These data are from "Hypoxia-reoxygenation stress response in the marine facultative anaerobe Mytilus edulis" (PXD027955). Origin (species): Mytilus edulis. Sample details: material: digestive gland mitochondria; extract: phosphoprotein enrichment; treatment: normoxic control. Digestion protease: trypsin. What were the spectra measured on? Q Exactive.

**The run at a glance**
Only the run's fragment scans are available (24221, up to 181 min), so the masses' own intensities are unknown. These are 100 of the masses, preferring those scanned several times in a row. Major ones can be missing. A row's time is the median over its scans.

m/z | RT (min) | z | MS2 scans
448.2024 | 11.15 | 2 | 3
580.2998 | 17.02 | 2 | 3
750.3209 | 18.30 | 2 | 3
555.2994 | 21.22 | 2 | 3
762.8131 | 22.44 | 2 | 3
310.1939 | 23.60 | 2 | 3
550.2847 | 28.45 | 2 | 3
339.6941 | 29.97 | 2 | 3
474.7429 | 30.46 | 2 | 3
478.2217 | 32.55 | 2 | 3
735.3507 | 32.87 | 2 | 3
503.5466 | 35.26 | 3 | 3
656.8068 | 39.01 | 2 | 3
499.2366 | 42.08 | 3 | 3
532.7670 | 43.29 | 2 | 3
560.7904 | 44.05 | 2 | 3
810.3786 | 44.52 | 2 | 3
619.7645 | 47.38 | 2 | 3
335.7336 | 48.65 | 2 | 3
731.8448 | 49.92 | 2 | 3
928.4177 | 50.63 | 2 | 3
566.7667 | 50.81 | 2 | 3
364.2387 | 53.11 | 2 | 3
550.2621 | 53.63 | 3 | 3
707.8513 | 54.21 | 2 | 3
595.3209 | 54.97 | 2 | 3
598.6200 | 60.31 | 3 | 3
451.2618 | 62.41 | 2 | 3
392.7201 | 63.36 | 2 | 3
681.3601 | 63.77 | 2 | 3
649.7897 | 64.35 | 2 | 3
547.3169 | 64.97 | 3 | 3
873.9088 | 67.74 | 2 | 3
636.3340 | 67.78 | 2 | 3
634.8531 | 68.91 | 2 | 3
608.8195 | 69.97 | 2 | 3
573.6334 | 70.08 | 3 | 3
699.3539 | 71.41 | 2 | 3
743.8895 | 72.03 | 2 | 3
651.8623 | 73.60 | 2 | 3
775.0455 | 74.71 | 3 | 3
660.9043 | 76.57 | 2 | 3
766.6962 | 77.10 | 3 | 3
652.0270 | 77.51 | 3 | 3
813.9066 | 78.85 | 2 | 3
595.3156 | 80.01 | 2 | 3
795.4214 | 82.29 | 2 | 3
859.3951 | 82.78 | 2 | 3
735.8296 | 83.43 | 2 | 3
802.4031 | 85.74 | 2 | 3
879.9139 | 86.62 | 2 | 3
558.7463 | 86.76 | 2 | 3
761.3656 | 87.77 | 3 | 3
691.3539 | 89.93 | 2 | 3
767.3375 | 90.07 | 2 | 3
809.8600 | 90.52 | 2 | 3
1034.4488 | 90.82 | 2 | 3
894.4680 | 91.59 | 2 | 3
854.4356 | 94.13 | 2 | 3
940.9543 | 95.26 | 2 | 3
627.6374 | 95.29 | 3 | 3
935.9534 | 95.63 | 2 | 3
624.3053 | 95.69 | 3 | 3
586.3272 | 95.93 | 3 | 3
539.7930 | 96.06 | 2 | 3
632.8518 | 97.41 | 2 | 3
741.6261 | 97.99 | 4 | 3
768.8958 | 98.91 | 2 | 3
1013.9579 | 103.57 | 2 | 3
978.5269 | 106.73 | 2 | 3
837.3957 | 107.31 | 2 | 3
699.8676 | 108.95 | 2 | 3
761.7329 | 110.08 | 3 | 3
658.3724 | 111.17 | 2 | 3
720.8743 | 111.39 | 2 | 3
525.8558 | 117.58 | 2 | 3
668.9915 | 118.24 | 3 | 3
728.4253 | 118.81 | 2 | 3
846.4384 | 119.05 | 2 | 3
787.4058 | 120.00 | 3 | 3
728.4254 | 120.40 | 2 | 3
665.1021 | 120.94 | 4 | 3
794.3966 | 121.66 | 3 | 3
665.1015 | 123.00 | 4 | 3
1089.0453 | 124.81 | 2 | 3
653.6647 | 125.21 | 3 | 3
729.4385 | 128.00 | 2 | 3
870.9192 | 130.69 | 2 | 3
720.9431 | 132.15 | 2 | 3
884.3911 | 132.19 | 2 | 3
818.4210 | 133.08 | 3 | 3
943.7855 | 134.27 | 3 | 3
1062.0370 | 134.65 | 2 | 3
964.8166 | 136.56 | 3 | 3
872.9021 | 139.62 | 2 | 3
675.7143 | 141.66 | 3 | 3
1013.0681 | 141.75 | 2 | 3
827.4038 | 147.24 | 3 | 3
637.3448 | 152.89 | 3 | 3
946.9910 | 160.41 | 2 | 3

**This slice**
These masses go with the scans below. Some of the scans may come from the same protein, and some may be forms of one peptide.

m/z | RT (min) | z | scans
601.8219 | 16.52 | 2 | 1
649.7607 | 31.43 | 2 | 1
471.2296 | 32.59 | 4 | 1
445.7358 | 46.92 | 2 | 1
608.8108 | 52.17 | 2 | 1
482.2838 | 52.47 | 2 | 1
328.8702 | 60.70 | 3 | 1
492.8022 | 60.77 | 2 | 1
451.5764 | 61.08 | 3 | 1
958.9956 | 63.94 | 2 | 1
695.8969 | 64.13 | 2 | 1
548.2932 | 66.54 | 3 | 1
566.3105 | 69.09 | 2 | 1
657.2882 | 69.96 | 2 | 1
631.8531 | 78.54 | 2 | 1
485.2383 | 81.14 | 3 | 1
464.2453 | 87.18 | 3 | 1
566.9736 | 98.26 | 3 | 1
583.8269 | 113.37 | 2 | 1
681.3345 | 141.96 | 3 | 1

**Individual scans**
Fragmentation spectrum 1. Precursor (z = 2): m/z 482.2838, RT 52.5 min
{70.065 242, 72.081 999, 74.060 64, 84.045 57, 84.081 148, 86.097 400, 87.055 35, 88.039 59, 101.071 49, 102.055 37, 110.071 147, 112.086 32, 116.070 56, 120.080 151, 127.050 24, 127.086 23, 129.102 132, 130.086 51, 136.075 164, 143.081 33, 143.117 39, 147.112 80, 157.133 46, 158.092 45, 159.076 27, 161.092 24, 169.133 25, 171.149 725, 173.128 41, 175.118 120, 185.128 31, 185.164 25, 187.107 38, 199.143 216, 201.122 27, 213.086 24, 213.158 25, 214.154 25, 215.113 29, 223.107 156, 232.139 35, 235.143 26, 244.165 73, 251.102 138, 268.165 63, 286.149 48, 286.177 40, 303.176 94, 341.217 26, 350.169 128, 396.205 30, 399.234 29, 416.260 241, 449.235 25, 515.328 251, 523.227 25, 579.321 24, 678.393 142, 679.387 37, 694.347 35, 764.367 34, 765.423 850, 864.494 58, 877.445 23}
Candidate peptides:
  VVSYVIAGR: 99%
Protein: Peroxisomal membrane protein PEX16 (MEDL_2328, A0A8S3PVE6)
Identified fragments: immonium V at 72.08 | y7 at 765.42 | a2 at 171.15 | immonium L/I at 86.10 | y5 at 515.33 | y4 at 416.26 | b2 at 199.14 | immonium Y at 136.08 | int. SY-CO at 223.11 | y6 at 678.39 | int. SY at 251.10 | int. VSY at 350.17 | y1 at 175.12 | y3 at 303.18 | b3-H2O at 268.17 | y8 at 864.49 | y3-NH3 at 286.15 | int. IA-CO at 157.13 | y1-NH3 at 158.09 | b3 at 286.18 | int. VS at 187.11 | y2 at 232.14 | immonium R-NH3 at 112.09 | int. IA at 185.13 | y2-NH3 at 215.11 | y4-NH3 at 399.23 | int. VIAG at 341.22 | int. VI-CO at 185.16 | b4 at 449.24 | int. VI at 213.16

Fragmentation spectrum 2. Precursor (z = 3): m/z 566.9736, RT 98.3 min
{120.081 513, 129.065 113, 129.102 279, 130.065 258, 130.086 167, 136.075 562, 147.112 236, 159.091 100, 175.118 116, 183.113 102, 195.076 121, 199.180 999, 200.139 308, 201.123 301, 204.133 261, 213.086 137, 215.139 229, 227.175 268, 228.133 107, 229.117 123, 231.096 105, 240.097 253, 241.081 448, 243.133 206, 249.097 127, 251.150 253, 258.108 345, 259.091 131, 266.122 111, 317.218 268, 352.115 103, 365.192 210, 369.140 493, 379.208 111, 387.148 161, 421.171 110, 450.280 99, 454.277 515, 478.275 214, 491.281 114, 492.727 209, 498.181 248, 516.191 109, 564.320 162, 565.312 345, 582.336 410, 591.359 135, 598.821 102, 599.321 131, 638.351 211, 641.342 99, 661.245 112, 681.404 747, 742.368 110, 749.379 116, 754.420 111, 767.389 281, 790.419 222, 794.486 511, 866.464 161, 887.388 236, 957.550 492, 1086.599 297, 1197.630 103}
Candidate peptides:
  LLEEQEYLVQHLGK: 99%
Protein: MRPS30 (MEDL_32520, A0A8S3SB90)
Identified fragments: a2 at 199.18 | y6 at 681.40 | immonium Y at 136.08 | y4 at 454.28 | y7 at 794.49 | int. EEQ-H2O at 369.14 | y8 at 957.55 | int. EE-H2O at 241.08 | y5 at 582.34 | int. EQ at 258.11 | y5-NH3 at 565.31 | int. VQ-CO at 200.14 | y9 at 1086.60 | y1-H2O at 129.10 | b2 at 227.18 | y3 at 317.22 | y2 at 204.13 | int. EQ-H2O at 240.10 | int. HL at 251.15 | y1 at 147.11 | int. LE-CO at 215.14 | int. LVQH at 478.28 | int. VQH at 365.19 | int. LE at 243.13 | y1-NH3 at 130.09 | int. EEQ at 387.15 | y10-NH3(2+) at 599.32 | int. EE at 259.09 | int. QHL at 379.21 | int. QH at 266.12 | b6 at 742.37 | int. QEY at 421.17 | int. EEQE at 516.19 | int. VQ at 228.13 | int. EE-CO at 231.10 | y10-NH3 at 1197.63 | y10-H2O(2+) at 598.82

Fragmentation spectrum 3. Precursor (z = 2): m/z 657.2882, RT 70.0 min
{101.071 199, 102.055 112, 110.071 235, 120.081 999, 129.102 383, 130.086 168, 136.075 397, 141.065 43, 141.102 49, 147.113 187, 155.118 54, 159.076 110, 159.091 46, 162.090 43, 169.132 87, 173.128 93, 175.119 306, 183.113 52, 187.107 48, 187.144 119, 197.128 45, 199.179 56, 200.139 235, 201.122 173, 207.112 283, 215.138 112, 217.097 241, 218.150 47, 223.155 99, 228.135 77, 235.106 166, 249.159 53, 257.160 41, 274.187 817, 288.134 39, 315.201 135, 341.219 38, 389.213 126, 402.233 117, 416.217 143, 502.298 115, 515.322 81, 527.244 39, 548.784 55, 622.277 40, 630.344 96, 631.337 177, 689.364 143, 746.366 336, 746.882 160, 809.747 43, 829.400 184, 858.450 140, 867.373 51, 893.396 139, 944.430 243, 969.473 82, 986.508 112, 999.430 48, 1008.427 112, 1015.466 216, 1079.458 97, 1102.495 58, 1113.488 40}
Candidate peptides:
  FSADM[+15.9949]DEIDVR: 99%
Protein: ATP-binding cassette sub-family C member 5 (MEDL_24321, A0A8S3RPR9)
Identified fragments: immonium F at 120.08 | y2 at 274.19 | y6 at 746.37 | y1 at 175.12 | a2 at 207.11 | y8-CH4SO at 944.43 | b2-H2O at 217.10 | y9-CH4SO at 1015.47 | y7-CH4SO at 829.40 | y5 at 631.34 | b2 at 235.11 | y7 at 893.40 | y3 at 389.21 | y4 at 502.30 | immonium E at 102.06 | y8 at 1008.43 | int. SA at 159.08 | y9 at 1079.46 | y10-CH4SO at 1102.50 | int. SA-H2O at 141.07 | y2-NH3 at 257.16 | b3-H2O at 288.13
Likely also present: LSQQDLDISPAK, 2+, precursor 657.85. Ions: y1 at 147.11 | b2 at 201.12 | y2 at 218.15 | y3 at 315.20 | y4 at 402.23 | y6 at 630.34 | y8 at 858.45 | y9 at 986.51

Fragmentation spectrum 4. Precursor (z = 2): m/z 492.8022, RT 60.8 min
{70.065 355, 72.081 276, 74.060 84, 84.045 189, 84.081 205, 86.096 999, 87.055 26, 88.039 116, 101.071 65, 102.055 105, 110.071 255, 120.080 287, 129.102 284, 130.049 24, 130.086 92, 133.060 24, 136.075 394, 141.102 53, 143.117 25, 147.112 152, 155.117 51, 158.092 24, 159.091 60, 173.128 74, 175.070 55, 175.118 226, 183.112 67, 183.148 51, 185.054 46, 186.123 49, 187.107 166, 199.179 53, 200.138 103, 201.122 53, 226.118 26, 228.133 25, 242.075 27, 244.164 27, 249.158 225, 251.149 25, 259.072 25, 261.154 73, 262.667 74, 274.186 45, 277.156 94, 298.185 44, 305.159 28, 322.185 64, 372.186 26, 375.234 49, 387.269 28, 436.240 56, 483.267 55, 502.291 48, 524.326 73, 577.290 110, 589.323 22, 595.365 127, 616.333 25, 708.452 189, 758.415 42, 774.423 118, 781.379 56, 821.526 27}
Candidate peptides:
  YLLAHLVR: 99%
Protein: Beta-chimaerin (MEDL_15846, A0A8S3R277)
Identified fragments: immonium L/I at 86.10 | immonium Y at 136.08 | immonium V at 72.08 | immonium H at 110.07 | y1 at 175.12 | a2 at 249.16 | y6 at 708.45 | y5 at 595.37 | b2 at 277.16 | y4(2+) at 262.67 | y4 at 524.33 | int. LAH at 322.19 | y2 at 274.19 | y5(2+) at 298.19 | y3 at 387.27 | y7 at 821.53 | int. HL at 251.15 | y1-NH3 at 158.09

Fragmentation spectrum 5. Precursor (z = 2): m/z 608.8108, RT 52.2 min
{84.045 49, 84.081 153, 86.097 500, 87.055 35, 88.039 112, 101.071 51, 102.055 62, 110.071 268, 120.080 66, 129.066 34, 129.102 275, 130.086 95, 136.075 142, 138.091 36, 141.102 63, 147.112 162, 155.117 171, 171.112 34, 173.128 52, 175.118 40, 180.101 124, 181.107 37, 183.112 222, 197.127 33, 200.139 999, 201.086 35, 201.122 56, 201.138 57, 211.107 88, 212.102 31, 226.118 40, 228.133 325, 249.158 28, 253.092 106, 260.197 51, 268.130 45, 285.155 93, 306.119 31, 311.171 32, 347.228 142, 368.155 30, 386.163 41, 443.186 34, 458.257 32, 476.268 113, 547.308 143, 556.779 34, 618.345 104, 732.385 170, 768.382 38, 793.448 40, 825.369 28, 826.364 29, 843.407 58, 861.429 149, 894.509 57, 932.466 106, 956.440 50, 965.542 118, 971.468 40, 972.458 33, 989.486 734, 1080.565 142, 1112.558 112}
Candidate peptides:
  NLGAENAAESLK: 99%
Protein: MRPS30 (MEDL_32520, A0A8S3SB90)
Identified fragments: a2 at 200.14 | y10 at 989.49 | immonium L/I at 86.10 | b2 at 228.13 | y1-H2O at 129.10 | int. SL-H2O at 183.11 | y7 at 732.39 | y1 at 147.11 | immonium K-NH3 at 84.08 | y8 at 861.43 | y5 at 547.31 | y3 at 347.23 | y4 at 476.27 | y9 at 932.47 | y6 at 618.35 | y1-NH3 at 130.09 | b3 at 285.16 | b2-NH3 at 211.11 | immonium E at 102.06 | int. SL at 201.12 | int. SL-CO at 173.13 | int. GA-CO at 101.07 | y2 at 260.20 | immonium E-H2O at 84.05 | b3-NH3 at 268.13 | int. AENA at 386.16 | y10-H2O at 971.47 | int. AE at 201.09 | a1 at 87.06 | int. GA at 129.07 | int. LG at 171.11 | y10-NH3 at 972.46 | y4-H2O at 458.26

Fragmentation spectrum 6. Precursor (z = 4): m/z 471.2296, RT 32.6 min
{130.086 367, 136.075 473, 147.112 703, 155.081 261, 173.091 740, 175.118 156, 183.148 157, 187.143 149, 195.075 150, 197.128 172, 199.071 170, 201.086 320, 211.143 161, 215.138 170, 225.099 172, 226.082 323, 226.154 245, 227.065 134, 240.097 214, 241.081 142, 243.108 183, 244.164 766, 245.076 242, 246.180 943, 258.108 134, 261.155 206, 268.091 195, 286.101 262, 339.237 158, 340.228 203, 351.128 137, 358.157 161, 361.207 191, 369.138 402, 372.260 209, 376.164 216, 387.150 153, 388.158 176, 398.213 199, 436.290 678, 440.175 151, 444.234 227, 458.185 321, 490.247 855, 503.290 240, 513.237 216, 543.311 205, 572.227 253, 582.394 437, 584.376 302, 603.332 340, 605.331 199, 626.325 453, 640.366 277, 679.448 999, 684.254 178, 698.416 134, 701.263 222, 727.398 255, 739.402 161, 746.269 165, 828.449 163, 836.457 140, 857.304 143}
Candidate peptides:
  AEEQDNESHYPPIKPK: 90%
Protein: MRPS30 (MEDL_32520, A0A8S3SB90)
Identified fragments: y6 at 679.45 | y2 at 244.16 | a2 at 173.09 | y1 at 147.11 | int. PPIK at 436.29 | immonium Y at 136.08 | y5 at 582.39 | int. EEQ-H2O at 369.14 | y1-NH3 at 130.09 | b4 at 458.19 | b2 at 201.09 | y2-H2O at 226.15 | y3 at 372.26 | y6(2+) at 340.23 | int. SHY at 388.16 | int. PIK at 339.24 | int. EEQ at 387.15 | b4-H2O at 440.18

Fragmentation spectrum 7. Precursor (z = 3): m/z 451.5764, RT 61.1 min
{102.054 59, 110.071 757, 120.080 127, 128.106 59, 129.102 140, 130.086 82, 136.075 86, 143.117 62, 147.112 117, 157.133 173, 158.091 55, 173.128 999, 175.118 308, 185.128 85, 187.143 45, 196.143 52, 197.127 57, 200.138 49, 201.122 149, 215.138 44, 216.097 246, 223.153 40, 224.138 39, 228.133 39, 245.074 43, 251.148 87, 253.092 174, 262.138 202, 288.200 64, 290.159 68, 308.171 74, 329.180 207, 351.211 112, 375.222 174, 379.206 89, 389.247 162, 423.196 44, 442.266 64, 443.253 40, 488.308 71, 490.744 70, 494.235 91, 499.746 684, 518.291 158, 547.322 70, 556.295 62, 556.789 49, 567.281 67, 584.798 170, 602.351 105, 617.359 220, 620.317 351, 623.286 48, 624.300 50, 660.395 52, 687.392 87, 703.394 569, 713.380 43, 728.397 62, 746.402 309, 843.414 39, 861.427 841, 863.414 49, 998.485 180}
Candidate peptides:
  IAGLHDEVETIR: 99%
Protein: Beta-chimaerin (MEDL_15846, A0A8S3R277)
Identified fragments: y7 at 861.43 | immonium H at 110.07 | y8(2+) at 499.75 | y11(2+) at 620.32 | y6 at 746.40 | y1 at 175.12 | y5 at 617.36 | y8 at 998.49 | int. HD at 253.09 | a2 at 157.13 | y10(2+) at 584.80 | y3 at 389.25 | y4 at 518.29 | int. AGLH at 379.21 | int. LH at 251.15 | b2 at 185.13 | int. GLH at 308.17 | y8-H2O(2+) at 490.74 | y2 at 288.20 | y6-H2O at 728.40 | immonium E at 102.05 | int. TI-H2O at 197.13 | y1-NH3 at 158.09 | int. TI-CO at 187.14 | int. GLHD at 423.20 | int. TI at 215.14 | int. DE at 245.07 | int. LH-CO at 223.15 | b3-H2O at 224.14 | y7-H2O at 843.41

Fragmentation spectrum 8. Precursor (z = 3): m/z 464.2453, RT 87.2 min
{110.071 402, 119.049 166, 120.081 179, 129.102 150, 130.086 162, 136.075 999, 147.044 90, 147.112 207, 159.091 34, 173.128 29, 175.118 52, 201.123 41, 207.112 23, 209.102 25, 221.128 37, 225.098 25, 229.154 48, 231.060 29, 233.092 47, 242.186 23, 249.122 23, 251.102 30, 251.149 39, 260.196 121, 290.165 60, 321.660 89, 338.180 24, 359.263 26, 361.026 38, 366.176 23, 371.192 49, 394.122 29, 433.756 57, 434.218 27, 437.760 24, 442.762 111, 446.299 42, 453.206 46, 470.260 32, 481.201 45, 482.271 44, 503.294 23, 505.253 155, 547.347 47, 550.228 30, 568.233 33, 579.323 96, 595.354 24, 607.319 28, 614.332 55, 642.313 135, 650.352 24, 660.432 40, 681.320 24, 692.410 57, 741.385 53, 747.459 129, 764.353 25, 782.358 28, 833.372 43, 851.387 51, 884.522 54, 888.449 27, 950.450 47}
Candidate peptides:
  YDDIHSLTSVLK: 99%
Protein: Beta-chimaerin (MEDL_15846, A0A8S3R277)
Identified fragments: immonium Y at 136.08 | immonium H at 110.07 | y1 at 147.11 | y1-NH3 at 130.09 | y1-H2O at 129.10 | y7 at 747.46 | y2 at 260.20 | y8(2+) at 442.76 | y8-H2O(2+) at 433.76 | y11(2+) at 614.33 | y8 at 884.52 | y5 at 547.35 | int. DIHS at 453.21 | int. DDIH at 481.20 | y4 at 446.30 | int. SL at 201.12 | y6 at 660.43 | int. IH at 251.15 | a2 at 251.10 | b3 at 394.12 | int. SL-CO at 173.13 | int. DD at 231.06 | y3 at 359.26 | int. HS at 225.10 | int. IHS at 338.18 | int. DIH at 366.18 | y2-H2O at 242.19

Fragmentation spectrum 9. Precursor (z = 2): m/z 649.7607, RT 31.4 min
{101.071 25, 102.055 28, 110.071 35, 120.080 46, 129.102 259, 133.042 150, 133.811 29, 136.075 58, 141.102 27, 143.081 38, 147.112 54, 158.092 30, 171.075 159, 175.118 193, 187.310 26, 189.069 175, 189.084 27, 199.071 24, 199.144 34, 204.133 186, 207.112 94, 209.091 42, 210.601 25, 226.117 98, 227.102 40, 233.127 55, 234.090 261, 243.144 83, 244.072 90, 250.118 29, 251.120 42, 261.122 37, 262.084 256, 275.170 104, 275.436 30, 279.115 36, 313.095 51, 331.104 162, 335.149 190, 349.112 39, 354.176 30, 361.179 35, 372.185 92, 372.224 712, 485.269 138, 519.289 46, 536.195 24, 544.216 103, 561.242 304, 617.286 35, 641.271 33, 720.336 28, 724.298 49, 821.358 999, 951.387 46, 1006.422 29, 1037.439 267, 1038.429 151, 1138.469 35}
Candidate peptides:
  C[+57.0215]TSEPYPEC[+57.0215]R: 99%
Protein: MRPS30 (MEDL_32520, A0A8S3SB90)
Identified fragments: y6 at 821.36 | y4 at 561.24 | y8 at 1037.44 | a2 at 234.09 | b2 at 262.08 | y1 at 175.12 | y2 at 335.15 | b3-H2O at 331.10 | int. TS-H2O at 171.08 | a1 at 133.04 | y4-NH3 at 544.22 | b2-H2O at 244.07 | immonium Y at 136.08 | int. PY-CO at 233.13 | y5 at 724.30 | int. EP-H2O at 209.09 | int. EP at 227.10 | b3 at 349.11 | int. PY at 261.12 | y9 at 1138.47 | y1-NH3 at 158.09 | immonium E at 102.06 | int. TS at 189.08

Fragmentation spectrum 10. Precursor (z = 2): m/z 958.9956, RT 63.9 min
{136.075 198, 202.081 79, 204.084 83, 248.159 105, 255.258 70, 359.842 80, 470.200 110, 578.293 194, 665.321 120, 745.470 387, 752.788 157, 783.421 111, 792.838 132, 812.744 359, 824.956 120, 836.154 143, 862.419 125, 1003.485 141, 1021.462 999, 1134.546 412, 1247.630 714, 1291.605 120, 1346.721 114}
Candidate peptides:
  LQQSNVLIGGNQSC[+57.0215]GITK: 90%
Protein: Ufm1-specific protease 2 (MEDL_55837, A0A8S3UD21)
Identified fragments: y10 at 1021.46 | y12 at 1247.63 | y11 at 1134.55 | y5 at 578.29 | y6 at 665.32 | b7 at 783.42 | y2 at 248.16 | int. SN at 202.08

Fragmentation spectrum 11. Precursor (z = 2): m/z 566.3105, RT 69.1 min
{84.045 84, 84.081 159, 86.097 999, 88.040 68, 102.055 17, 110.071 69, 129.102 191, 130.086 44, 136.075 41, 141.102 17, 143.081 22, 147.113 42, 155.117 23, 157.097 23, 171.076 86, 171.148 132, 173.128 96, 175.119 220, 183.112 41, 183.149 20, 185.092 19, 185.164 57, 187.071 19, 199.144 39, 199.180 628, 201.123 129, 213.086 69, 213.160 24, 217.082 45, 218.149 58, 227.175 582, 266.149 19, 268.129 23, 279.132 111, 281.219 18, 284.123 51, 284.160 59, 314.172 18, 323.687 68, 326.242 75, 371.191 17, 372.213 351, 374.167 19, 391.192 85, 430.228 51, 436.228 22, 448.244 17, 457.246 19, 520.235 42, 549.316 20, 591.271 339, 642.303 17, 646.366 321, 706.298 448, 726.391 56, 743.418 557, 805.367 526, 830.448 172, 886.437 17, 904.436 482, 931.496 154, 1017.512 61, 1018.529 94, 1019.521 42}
Candidate peptides:
  LSTSPPINFR: 99%
Protein: Peroxisomal membrane protein PEX16 (MEDL_2328, A0A8S3PVE6)
Identified fragments: immonium L/I at 86.10 | y6 at 743.42 | y6(2+) at 372.21 | y5 at 646.37 | y1 at 175.12 | y7 at 830.45 | y8 at 931.50 | b2 at 201.12 | a2 at 173.13 | y9 at 1018.53 | y5(2+) at 323.69 | b3-H2O at 284.16 | y6-NH3 at 726.39 | b2-H2O at 183.11 | int. SP-CO at 157.10 | y3 at 436.23 | y4 at 549.32 | int. SP at 185.09 | y8-H2O(2+) at 457.25 | b4-H2O at 371.19
Likely also present: LLVVDAETDR, 2+, precursor 565.81. Ions: b2 at 227.18 | b3 at 326.24 | y3 at 391.19 | y4 at 520.24 | y5 at 591.27 | y6 at 706.30 | y7 at 805.37 | y8 at 904.44 | y9 at 1017.51

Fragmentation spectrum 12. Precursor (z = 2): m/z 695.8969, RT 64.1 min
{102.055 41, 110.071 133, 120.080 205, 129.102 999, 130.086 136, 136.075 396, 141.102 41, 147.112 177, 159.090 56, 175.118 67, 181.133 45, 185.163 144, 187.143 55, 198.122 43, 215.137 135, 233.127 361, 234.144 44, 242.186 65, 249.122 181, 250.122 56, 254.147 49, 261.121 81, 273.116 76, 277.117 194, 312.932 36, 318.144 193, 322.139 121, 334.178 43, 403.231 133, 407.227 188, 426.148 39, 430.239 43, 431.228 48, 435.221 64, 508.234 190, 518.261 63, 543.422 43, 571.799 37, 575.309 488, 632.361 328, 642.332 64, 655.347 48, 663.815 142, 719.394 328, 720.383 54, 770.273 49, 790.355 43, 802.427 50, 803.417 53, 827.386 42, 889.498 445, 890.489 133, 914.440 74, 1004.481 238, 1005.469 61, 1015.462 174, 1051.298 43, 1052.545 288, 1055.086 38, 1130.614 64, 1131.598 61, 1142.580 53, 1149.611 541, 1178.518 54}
Candidate peptides:
  KLPYGISPTSLSK: 99%
Protein: Peroxisomal membrane protein PEX16 (MEDL_2328, A0A8S3PVE6)
Identified fragments: y1-H2O at 129.10 | y11 at 1149.61 | y11(2+) at 575.31 | y9 at 889.50 | immonium Y at 136.08 | y6 at 632.36 | y7 at 719.39 | int. PYG at 318.14 | y1 at 147.11 | y1-NH3 at 130.09 | b2 at 242.19 | int. PYGIS at 518.26 | y11-H2O at 1131.60 | int. LPYG at 431.23 | y2 at 234.14 | int. YGI at 334.18

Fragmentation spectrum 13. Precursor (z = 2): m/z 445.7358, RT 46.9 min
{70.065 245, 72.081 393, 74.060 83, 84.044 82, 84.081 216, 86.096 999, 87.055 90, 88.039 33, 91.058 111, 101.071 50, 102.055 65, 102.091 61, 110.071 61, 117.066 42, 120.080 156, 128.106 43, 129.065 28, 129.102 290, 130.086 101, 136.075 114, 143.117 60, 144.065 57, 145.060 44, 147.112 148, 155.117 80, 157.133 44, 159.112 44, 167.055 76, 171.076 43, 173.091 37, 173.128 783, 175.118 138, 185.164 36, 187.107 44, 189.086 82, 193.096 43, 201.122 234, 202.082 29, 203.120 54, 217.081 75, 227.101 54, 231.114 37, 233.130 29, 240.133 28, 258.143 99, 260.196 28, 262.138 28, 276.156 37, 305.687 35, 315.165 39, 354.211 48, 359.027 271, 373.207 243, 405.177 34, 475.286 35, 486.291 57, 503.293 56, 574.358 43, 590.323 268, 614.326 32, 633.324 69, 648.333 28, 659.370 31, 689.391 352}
Candidate peptides:
  SNVDNTIK: 80%
Protein: Uncharacterized protein (MEDL_10684, A0A8S3QQX1), if the peptide is right
Identified fragments: immonium L/I at 86.10 | immonium V at 72.08 | y1-H2O at 129.10 | immonium K-NH3 at 84.08 | y1 at 147.11 | y1-NH3 at 130.09 | immonium N at 87.06 | immonium T at 74.06 | y4 at 475.29 | immonium D at 88.04 | b2 at 202.08 | y2 at 260.20

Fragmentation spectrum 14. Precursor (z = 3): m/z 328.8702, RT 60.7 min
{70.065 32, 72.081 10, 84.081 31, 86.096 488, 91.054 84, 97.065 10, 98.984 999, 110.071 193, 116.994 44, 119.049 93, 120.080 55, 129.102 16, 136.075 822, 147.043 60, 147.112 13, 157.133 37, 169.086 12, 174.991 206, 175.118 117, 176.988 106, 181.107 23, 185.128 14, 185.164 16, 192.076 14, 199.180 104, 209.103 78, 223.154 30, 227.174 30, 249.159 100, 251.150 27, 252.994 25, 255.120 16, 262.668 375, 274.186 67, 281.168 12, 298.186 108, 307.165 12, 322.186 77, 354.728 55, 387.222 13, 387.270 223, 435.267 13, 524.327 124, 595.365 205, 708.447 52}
The same neutral mass as scan 4, at another charge and at about the same time. Shared peaks include scan 4's y1, y2, y3, y4, y4(2+), y5, y5(2+) and y6.
Candidate peptides:
  YLLAHLVR: 99%
Protein: Beta-chimaerin (MEDL_15846, A0A8S3R277)
Identified fragments: immonium Y at 136.08 | immonium L/I at 86.10 | y4(2+) at 262.67 | y3 at 387.27 | y5 at 595.37 | immonium H at 110.07 | y4 at 524.33 | y1 at 175.12 | y5(2+) at 298.19 | int. LL-CO at 199.18 | a2 at 249.16 | int. AH at 209.10 | int. LAH at 322.19 | y2 at 274.19 | y6(2+) at 354.73 | y6 at 708.45 | int. LA-CO at 157.13 | int. LL at 227.17 | int. HL-CO at 223.15 | int. HL at 251.15 | int. AH-CO at 181.11 | int. LA at 185.13 | int. LLAH at 435.27 | immonium V at 72.08

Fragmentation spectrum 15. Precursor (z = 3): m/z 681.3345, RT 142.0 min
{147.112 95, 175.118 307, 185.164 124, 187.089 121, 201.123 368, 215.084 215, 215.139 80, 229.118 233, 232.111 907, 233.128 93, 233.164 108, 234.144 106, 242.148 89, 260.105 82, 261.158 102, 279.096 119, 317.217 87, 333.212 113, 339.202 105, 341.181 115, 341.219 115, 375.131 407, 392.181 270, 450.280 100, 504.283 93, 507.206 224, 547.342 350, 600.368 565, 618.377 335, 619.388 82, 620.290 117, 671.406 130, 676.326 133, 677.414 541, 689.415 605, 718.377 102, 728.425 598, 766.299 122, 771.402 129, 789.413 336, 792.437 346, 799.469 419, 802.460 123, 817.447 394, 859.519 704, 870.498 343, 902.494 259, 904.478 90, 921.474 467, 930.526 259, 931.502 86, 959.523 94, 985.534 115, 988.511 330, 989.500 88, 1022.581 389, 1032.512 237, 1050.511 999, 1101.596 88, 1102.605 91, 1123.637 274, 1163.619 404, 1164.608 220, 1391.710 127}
Candidate peptides:
  C[+57.0215]VDLYDLIEEDGGIFKR: 99%
Protein: Ufm1-specific protease 2 (MEDL_55837, A0A8S3UD21)
Identified fragments: y9 at 1050.51 | a2 at 232.11 | y6 at 677.41 | y8 at 921.47 | b3 at 375.13 | y10 at 1163.62 | y7 at 792.44 | y1 at 175.12 | int. DLY at 392.18 | y9-H2O at 1032.51 | int. DLYD at 507.21 | y12 at 1391.71 | b6 at 766.30 | y6(2+) at 339.20 | y3 at 450.28 | b2 at 260.11
Likely also present: LVQIEYALAAVAAGAPSVGIK, 3+, precursor 681.06. Ions: y1 at 147.11 | y3 at 317.22 | b3 at 341.22 | y6 at 600.37 | y7 at 671.41 | y8 at 728.43 | y9 at 799.47 | b7 at 817.45 | y10 at 870.50 | b8 at 930.53

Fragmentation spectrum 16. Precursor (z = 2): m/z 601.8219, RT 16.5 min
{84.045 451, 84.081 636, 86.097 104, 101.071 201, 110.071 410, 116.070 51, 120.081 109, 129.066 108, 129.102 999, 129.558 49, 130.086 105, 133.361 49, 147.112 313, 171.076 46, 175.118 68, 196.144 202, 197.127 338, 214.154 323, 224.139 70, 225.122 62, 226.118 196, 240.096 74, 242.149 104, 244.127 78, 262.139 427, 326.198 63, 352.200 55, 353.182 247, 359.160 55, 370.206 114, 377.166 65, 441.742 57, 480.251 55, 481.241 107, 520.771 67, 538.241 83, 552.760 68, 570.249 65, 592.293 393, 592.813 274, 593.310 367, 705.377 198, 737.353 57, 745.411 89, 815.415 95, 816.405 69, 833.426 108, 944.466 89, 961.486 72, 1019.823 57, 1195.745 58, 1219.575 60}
Candidate peptides:
  QLQQISKDDK: 99%
Protein: Ufm1-specific protease 2 (MEDL_55837, A0A8S3UD21)
Identified fragments: y1-H2O at 129.10 | immonium K-NH3 at 84.08 | immonium Q-NH3 at 84.05 | y2 at 262.14 | y5 at 592.29 | parent-NH3(2+) at 593.31 | a2 at 214.15 | y1 at 147.11 | parent-H2O(2+) at 592.81 | b3-NH3 at 353.18 | a1 at 101.07 | y6 at 705.38 | b3 at 370.21 | y7 at 833.43 | b4-NH3 at 481.24 | y1-NH3 at 130.09 | b2 at 242.15 | immonium L/I at 86.10 | y7-H2O at 815.42 | y8-NH3 at 944.47 | y2-H2O at 244.13 | y8 at 961.49 | b2-H2O at 224.14 | y7-NH3 at 816.41 | y3 at 377.17 | b2-NH3 at 225.12 | b4-H2O at 480.25 | y3-H2O at 359.16 | b3-H2O at 352.20

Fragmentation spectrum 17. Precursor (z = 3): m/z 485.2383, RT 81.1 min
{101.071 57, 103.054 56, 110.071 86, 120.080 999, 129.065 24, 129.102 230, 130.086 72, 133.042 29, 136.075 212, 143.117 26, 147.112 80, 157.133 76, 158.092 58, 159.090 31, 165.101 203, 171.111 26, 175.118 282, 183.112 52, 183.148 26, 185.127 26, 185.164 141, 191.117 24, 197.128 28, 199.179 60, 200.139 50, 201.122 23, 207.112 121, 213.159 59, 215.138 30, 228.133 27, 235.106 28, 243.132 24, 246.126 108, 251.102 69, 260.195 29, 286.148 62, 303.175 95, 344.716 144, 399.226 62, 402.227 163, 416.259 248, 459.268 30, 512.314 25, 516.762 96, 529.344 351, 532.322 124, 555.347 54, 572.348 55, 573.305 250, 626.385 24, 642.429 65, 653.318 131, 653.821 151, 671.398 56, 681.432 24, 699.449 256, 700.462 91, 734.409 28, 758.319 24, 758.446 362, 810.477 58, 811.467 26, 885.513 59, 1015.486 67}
Candidate peptides:
  FC[+57.0215]LNDDRPIFR selected as M+1: 99%
Protein: Ufm1-specific protease 2 (MEDL_55837, A0A8S3UD21)
Identified fragments: immonium F at 120.08 | y1 at 175.12 | y9(2+) at 573.31 | y6(2+) at 402.23 | y10(2+) isotope at 653.82 | y5(2+) at 344.72 | y10(2+) at 653.32 | y4 at 532.32 | y8(2+) at 516.76 | y8-NH3 at 1015.49 | y1-NH3 at 158.09 | y5-NH3 at 671.40 | immonium C(cam) at 133.04

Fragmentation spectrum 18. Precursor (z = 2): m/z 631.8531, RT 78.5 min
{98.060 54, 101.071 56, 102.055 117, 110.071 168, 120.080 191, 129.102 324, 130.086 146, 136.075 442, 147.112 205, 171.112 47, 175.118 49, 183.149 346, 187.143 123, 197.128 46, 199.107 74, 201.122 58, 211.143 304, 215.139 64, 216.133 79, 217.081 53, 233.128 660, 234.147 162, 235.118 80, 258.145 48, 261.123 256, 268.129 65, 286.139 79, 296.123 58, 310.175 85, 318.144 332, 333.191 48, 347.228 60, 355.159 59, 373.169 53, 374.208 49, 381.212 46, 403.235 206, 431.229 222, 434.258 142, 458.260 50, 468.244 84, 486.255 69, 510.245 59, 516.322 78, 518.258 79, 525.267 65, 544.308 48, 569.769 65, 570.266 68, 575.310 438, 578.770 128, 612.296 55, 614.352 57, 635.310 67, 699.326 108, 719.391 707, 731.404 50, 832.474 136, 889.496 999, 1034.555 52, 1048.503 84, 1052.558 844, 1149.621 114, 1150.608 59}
Relative to scan 12, this peptide measures about 128.09 Da lighter. Recurring here: that scan's y1, y2, y7, y9, y11 and y11(2+).
Candidate peptides:
  LPYGISPTSLSK: 99%
Protein: Peroxisomal membrane protein PEX16 (MEDL_2328, A0A8S3PVE6)
Identified fragments: y9 at 889.50 | y10 at 1052.56 | y7 at 719.39 | int. PY-CO at 233.13 | immonium Y at 136.08 | y11(2+) at 575.31 | a2 at 183.15 | int. PYG at 318.14 | y1-H2O at 129.10 | b2 at 211.14 | int. PY at 261.12 | b4 at 431.23 | a4 at 403.24 | y1 at 147.11 | y2 at 234.15 | y1-NH3 at 130.09 | y4 at 434.26 | y8 at 832.47 | y11 at 1149.62 | int. SPT at 286.14 | int. PYGIS at 518.26 | y2-H2O at 216.13 | int. PT at 199.11 | int. PTSLS at 486.26 | int. SPT-H2O at 268.13 | y3 at 347.23 | int. IS at 201.12 | y6-H2O at 614.35 | int. SPTS at 373.17 | y10-H2O at 1034.56 | b3 at 374.21 | int. GIS at 258.15 | b5 at 544.31 | int. GI at 171.11

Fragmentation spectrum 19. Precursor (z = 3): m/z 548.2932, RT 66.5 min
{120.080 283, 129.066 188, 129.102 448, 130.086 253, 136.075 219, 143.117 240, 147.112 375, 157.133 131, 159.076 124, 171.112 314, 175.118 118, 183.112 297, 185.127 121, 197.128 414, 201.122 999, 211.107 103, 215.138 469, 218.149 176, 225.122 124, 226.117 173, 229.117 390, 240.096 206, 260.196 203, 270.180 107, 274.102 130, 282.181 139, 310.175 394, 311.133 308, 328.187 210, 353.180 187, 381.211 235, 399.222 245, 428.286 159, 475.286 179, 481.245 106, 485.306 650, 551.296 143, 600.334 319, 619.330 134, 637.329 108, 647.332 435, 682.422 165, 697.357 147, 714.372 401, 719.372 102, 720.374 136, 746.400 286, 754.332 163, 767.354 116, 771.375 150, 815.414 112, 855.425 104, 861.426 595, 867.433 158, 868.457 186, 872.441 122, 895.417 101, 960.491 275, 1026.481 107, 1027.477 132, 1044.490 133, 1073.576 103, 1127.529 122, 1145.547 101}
Candidate peptides:
  EIQQALVDVGDKEAK: 99%
Protein: Ufm1-specific protease 2 (MEDL_55837, A0A8S3UD21)
Identified fragments: y2-NH3 at 201.12 | y8 at 861.43 | a2 at 215.14 | y1-H2O at 129.10 | y6 at 647.33 | y1 at 147.11 | y7 at 746.40 | y9 at 960.49 | y1-NH3 at 130.09 | b3-H2O at 353.18 | y4 at 475.29 | y2 at 218.15 | b2-H2O at 225.12 | y10 at 1073.58
Likely also present: EVVAVTGDGTNDGPALK, 3+, precursor 548.28. Ions: b2 at 229.12 | y2 at 260.20 | b3 at 328.19 | b4 at 399.22 | y4 at 428.29 | y5 at 485.31 | y6 at 600.33 | y7 at 714.37 | y9 at 872.44 | y11 at 1044.49

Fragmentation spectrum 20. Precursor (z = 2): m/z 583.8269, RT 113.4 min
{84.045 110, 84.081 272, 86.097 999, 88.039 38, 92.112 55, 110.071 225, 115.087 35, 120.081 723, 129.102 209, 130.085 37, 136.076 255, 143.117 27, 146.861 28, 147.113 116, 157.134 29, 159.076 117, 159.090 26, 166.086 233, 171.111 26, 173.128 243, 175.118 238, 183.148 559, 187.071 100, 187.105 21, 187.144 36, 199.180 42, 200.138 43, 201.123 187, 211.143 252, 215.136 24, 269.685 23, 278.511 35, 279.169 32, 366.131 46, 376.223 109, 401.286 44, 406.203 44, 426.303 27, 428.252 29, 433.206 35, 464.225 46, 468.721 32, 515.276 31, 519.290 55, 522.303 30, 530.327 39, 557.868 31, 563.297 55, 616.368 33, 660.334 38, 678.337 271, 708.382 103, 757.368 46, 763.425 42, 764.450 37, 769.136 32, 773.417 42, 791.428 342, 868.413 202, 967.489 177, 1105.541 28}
Candidate peptides:
  AKIDSYIPIF: 99%
Protein: ATPeV0D (MEDL_1625, A0A8S3PWX2)
Identified fragments: immonium L/I at 86.10 | immonium F at 120.08 | int. IP-CO at 183.15 | b7 at 791.43 | immonium K-NH3 at 84.08 | b6 at 678.34 | immonium Y at 136.08 | int. IP at 211.14 | y1 at 166.09 | y3 at 376.22 | int. DSY at 366.13 | b2 at 200.14 | b7-H2O at 773.42 | immonium D at 88.04 | b6-H2O at 660.33 | y2 at 279.17 | b5 at 515.28 | b4 at 428.25

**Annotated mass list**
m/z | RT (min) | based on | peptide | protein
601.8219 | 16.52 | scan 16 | QLQQISKDDK | Ufm1-specific protease 2 (A0A8S3UD21)
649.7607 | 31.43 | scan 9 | C[+57.0215]TSEPYPEC[+57.0215]R | MRPS30 (A0A8S3SB90)
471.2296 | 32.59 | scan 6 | AEEQDNESHYPPIKPK | MRPS30 (A0A8S3SB90)
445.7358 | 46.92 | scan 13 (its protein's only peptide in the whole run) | SNVDNTIK (uncertain) | Uncharacterized protein (A0A8S3QQX1), if the peptide is right (rests on one peptide)
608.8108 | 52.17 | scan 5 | NLGAENAAESLK | MRPS30 (A0A8S3SB90)
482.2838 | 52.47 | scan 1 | VVSYVIAGR | Peroxisomal membrane protein PEX16 (A0A8S3PVE6)
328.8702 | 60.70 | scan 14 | YLLAHLVR | Beta-chimaerin (A0A8S3R277)
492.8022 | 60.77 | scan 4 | YLLAHLVR | Beta-chimaerin (A0A8S3R277)
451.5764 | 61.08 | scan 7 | IAGLHDEVETIR | Beta-chimaerin (A0A8S3R277)
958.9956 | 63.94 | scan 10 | LQQSNVLIGGNQSC[+57.0215]GITK | Ufm1-specific protease 2 (A0A8S3UD21)
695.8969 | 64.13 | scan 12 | KLPYGISPTSLSK | Peroxisomal membrane protein PEX16 (A0A8S3PVE6)
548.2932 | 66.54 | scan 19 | EIQQALVDVGDKEAK | Ufm1-specific protease 2 (A0A8S3UD21)
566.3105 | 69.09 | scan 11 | LSTSPPINFR | Peroxisomal membrane protein PEX16 (A0A8S3PVE6)
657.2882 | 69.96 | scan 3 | FSADM[+15.9949]DEIDVR | ATP-binding cassette sub-family C member 5 (A0A8S3RPR9)
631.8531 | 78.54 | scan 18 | LPYGISPTSLSK | Peroxisomal membrane protein PEX16 (A0A8S3PVE6)
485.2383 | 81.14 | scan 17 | FC[+57.0215]LNDDRPIFR selected as M+1 | Ufm1-specific protease 2 (A0A8S3UD21)
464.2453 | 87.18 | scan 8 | YDDIHSLTSVLK | Beta-chimaerin (A0A8S3R277)
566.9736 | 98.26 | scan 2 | LLEEQEYLVQHLGK | MRPS30 (A0A8S3SB90)
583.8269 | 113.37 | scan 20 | AKIDSYIPIF | ATPeV0D (A0A8S3PWX2)
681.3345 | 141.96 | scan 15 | C[+57.0215]VDLYDLIEEDGGIFKR | Ufm1-specific protease 2 (A0A8S3UD21)

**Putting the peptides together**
- Scans 1, 11, 12 and 18: 4 peptides of Peroxisomal membrane protein PEX16 (MEDL_2328, A0A8S3PVE6). These scans cover residues 36-44, 194-203 and 220-232 of its 354 residues.
- Scans 2, 5, 6 and 9: 4 peptides of MRPS30 (MEDL_32520, A0A8S3SB90). These scans cover residues 35-50, 152-165, 279-288 and 336-347 of its 491 residues.
- Scans 4, 7, 8 and 14: 3 peptides of Beta-chimaerin (MEDL_15846, A0A8S3R277). These scans cover residues 328-339, 356-367 and 421-428 of its 502 residues.
- Scans 10, 15, 16, 17 and 19: 5 peptides of Ufm1-specific protease 2 (MEDL_55837, A0A8S3UD21). These scans cover residues 14-23, 173-190, 194-210, 346-356 and 441-455 of its 581 residues.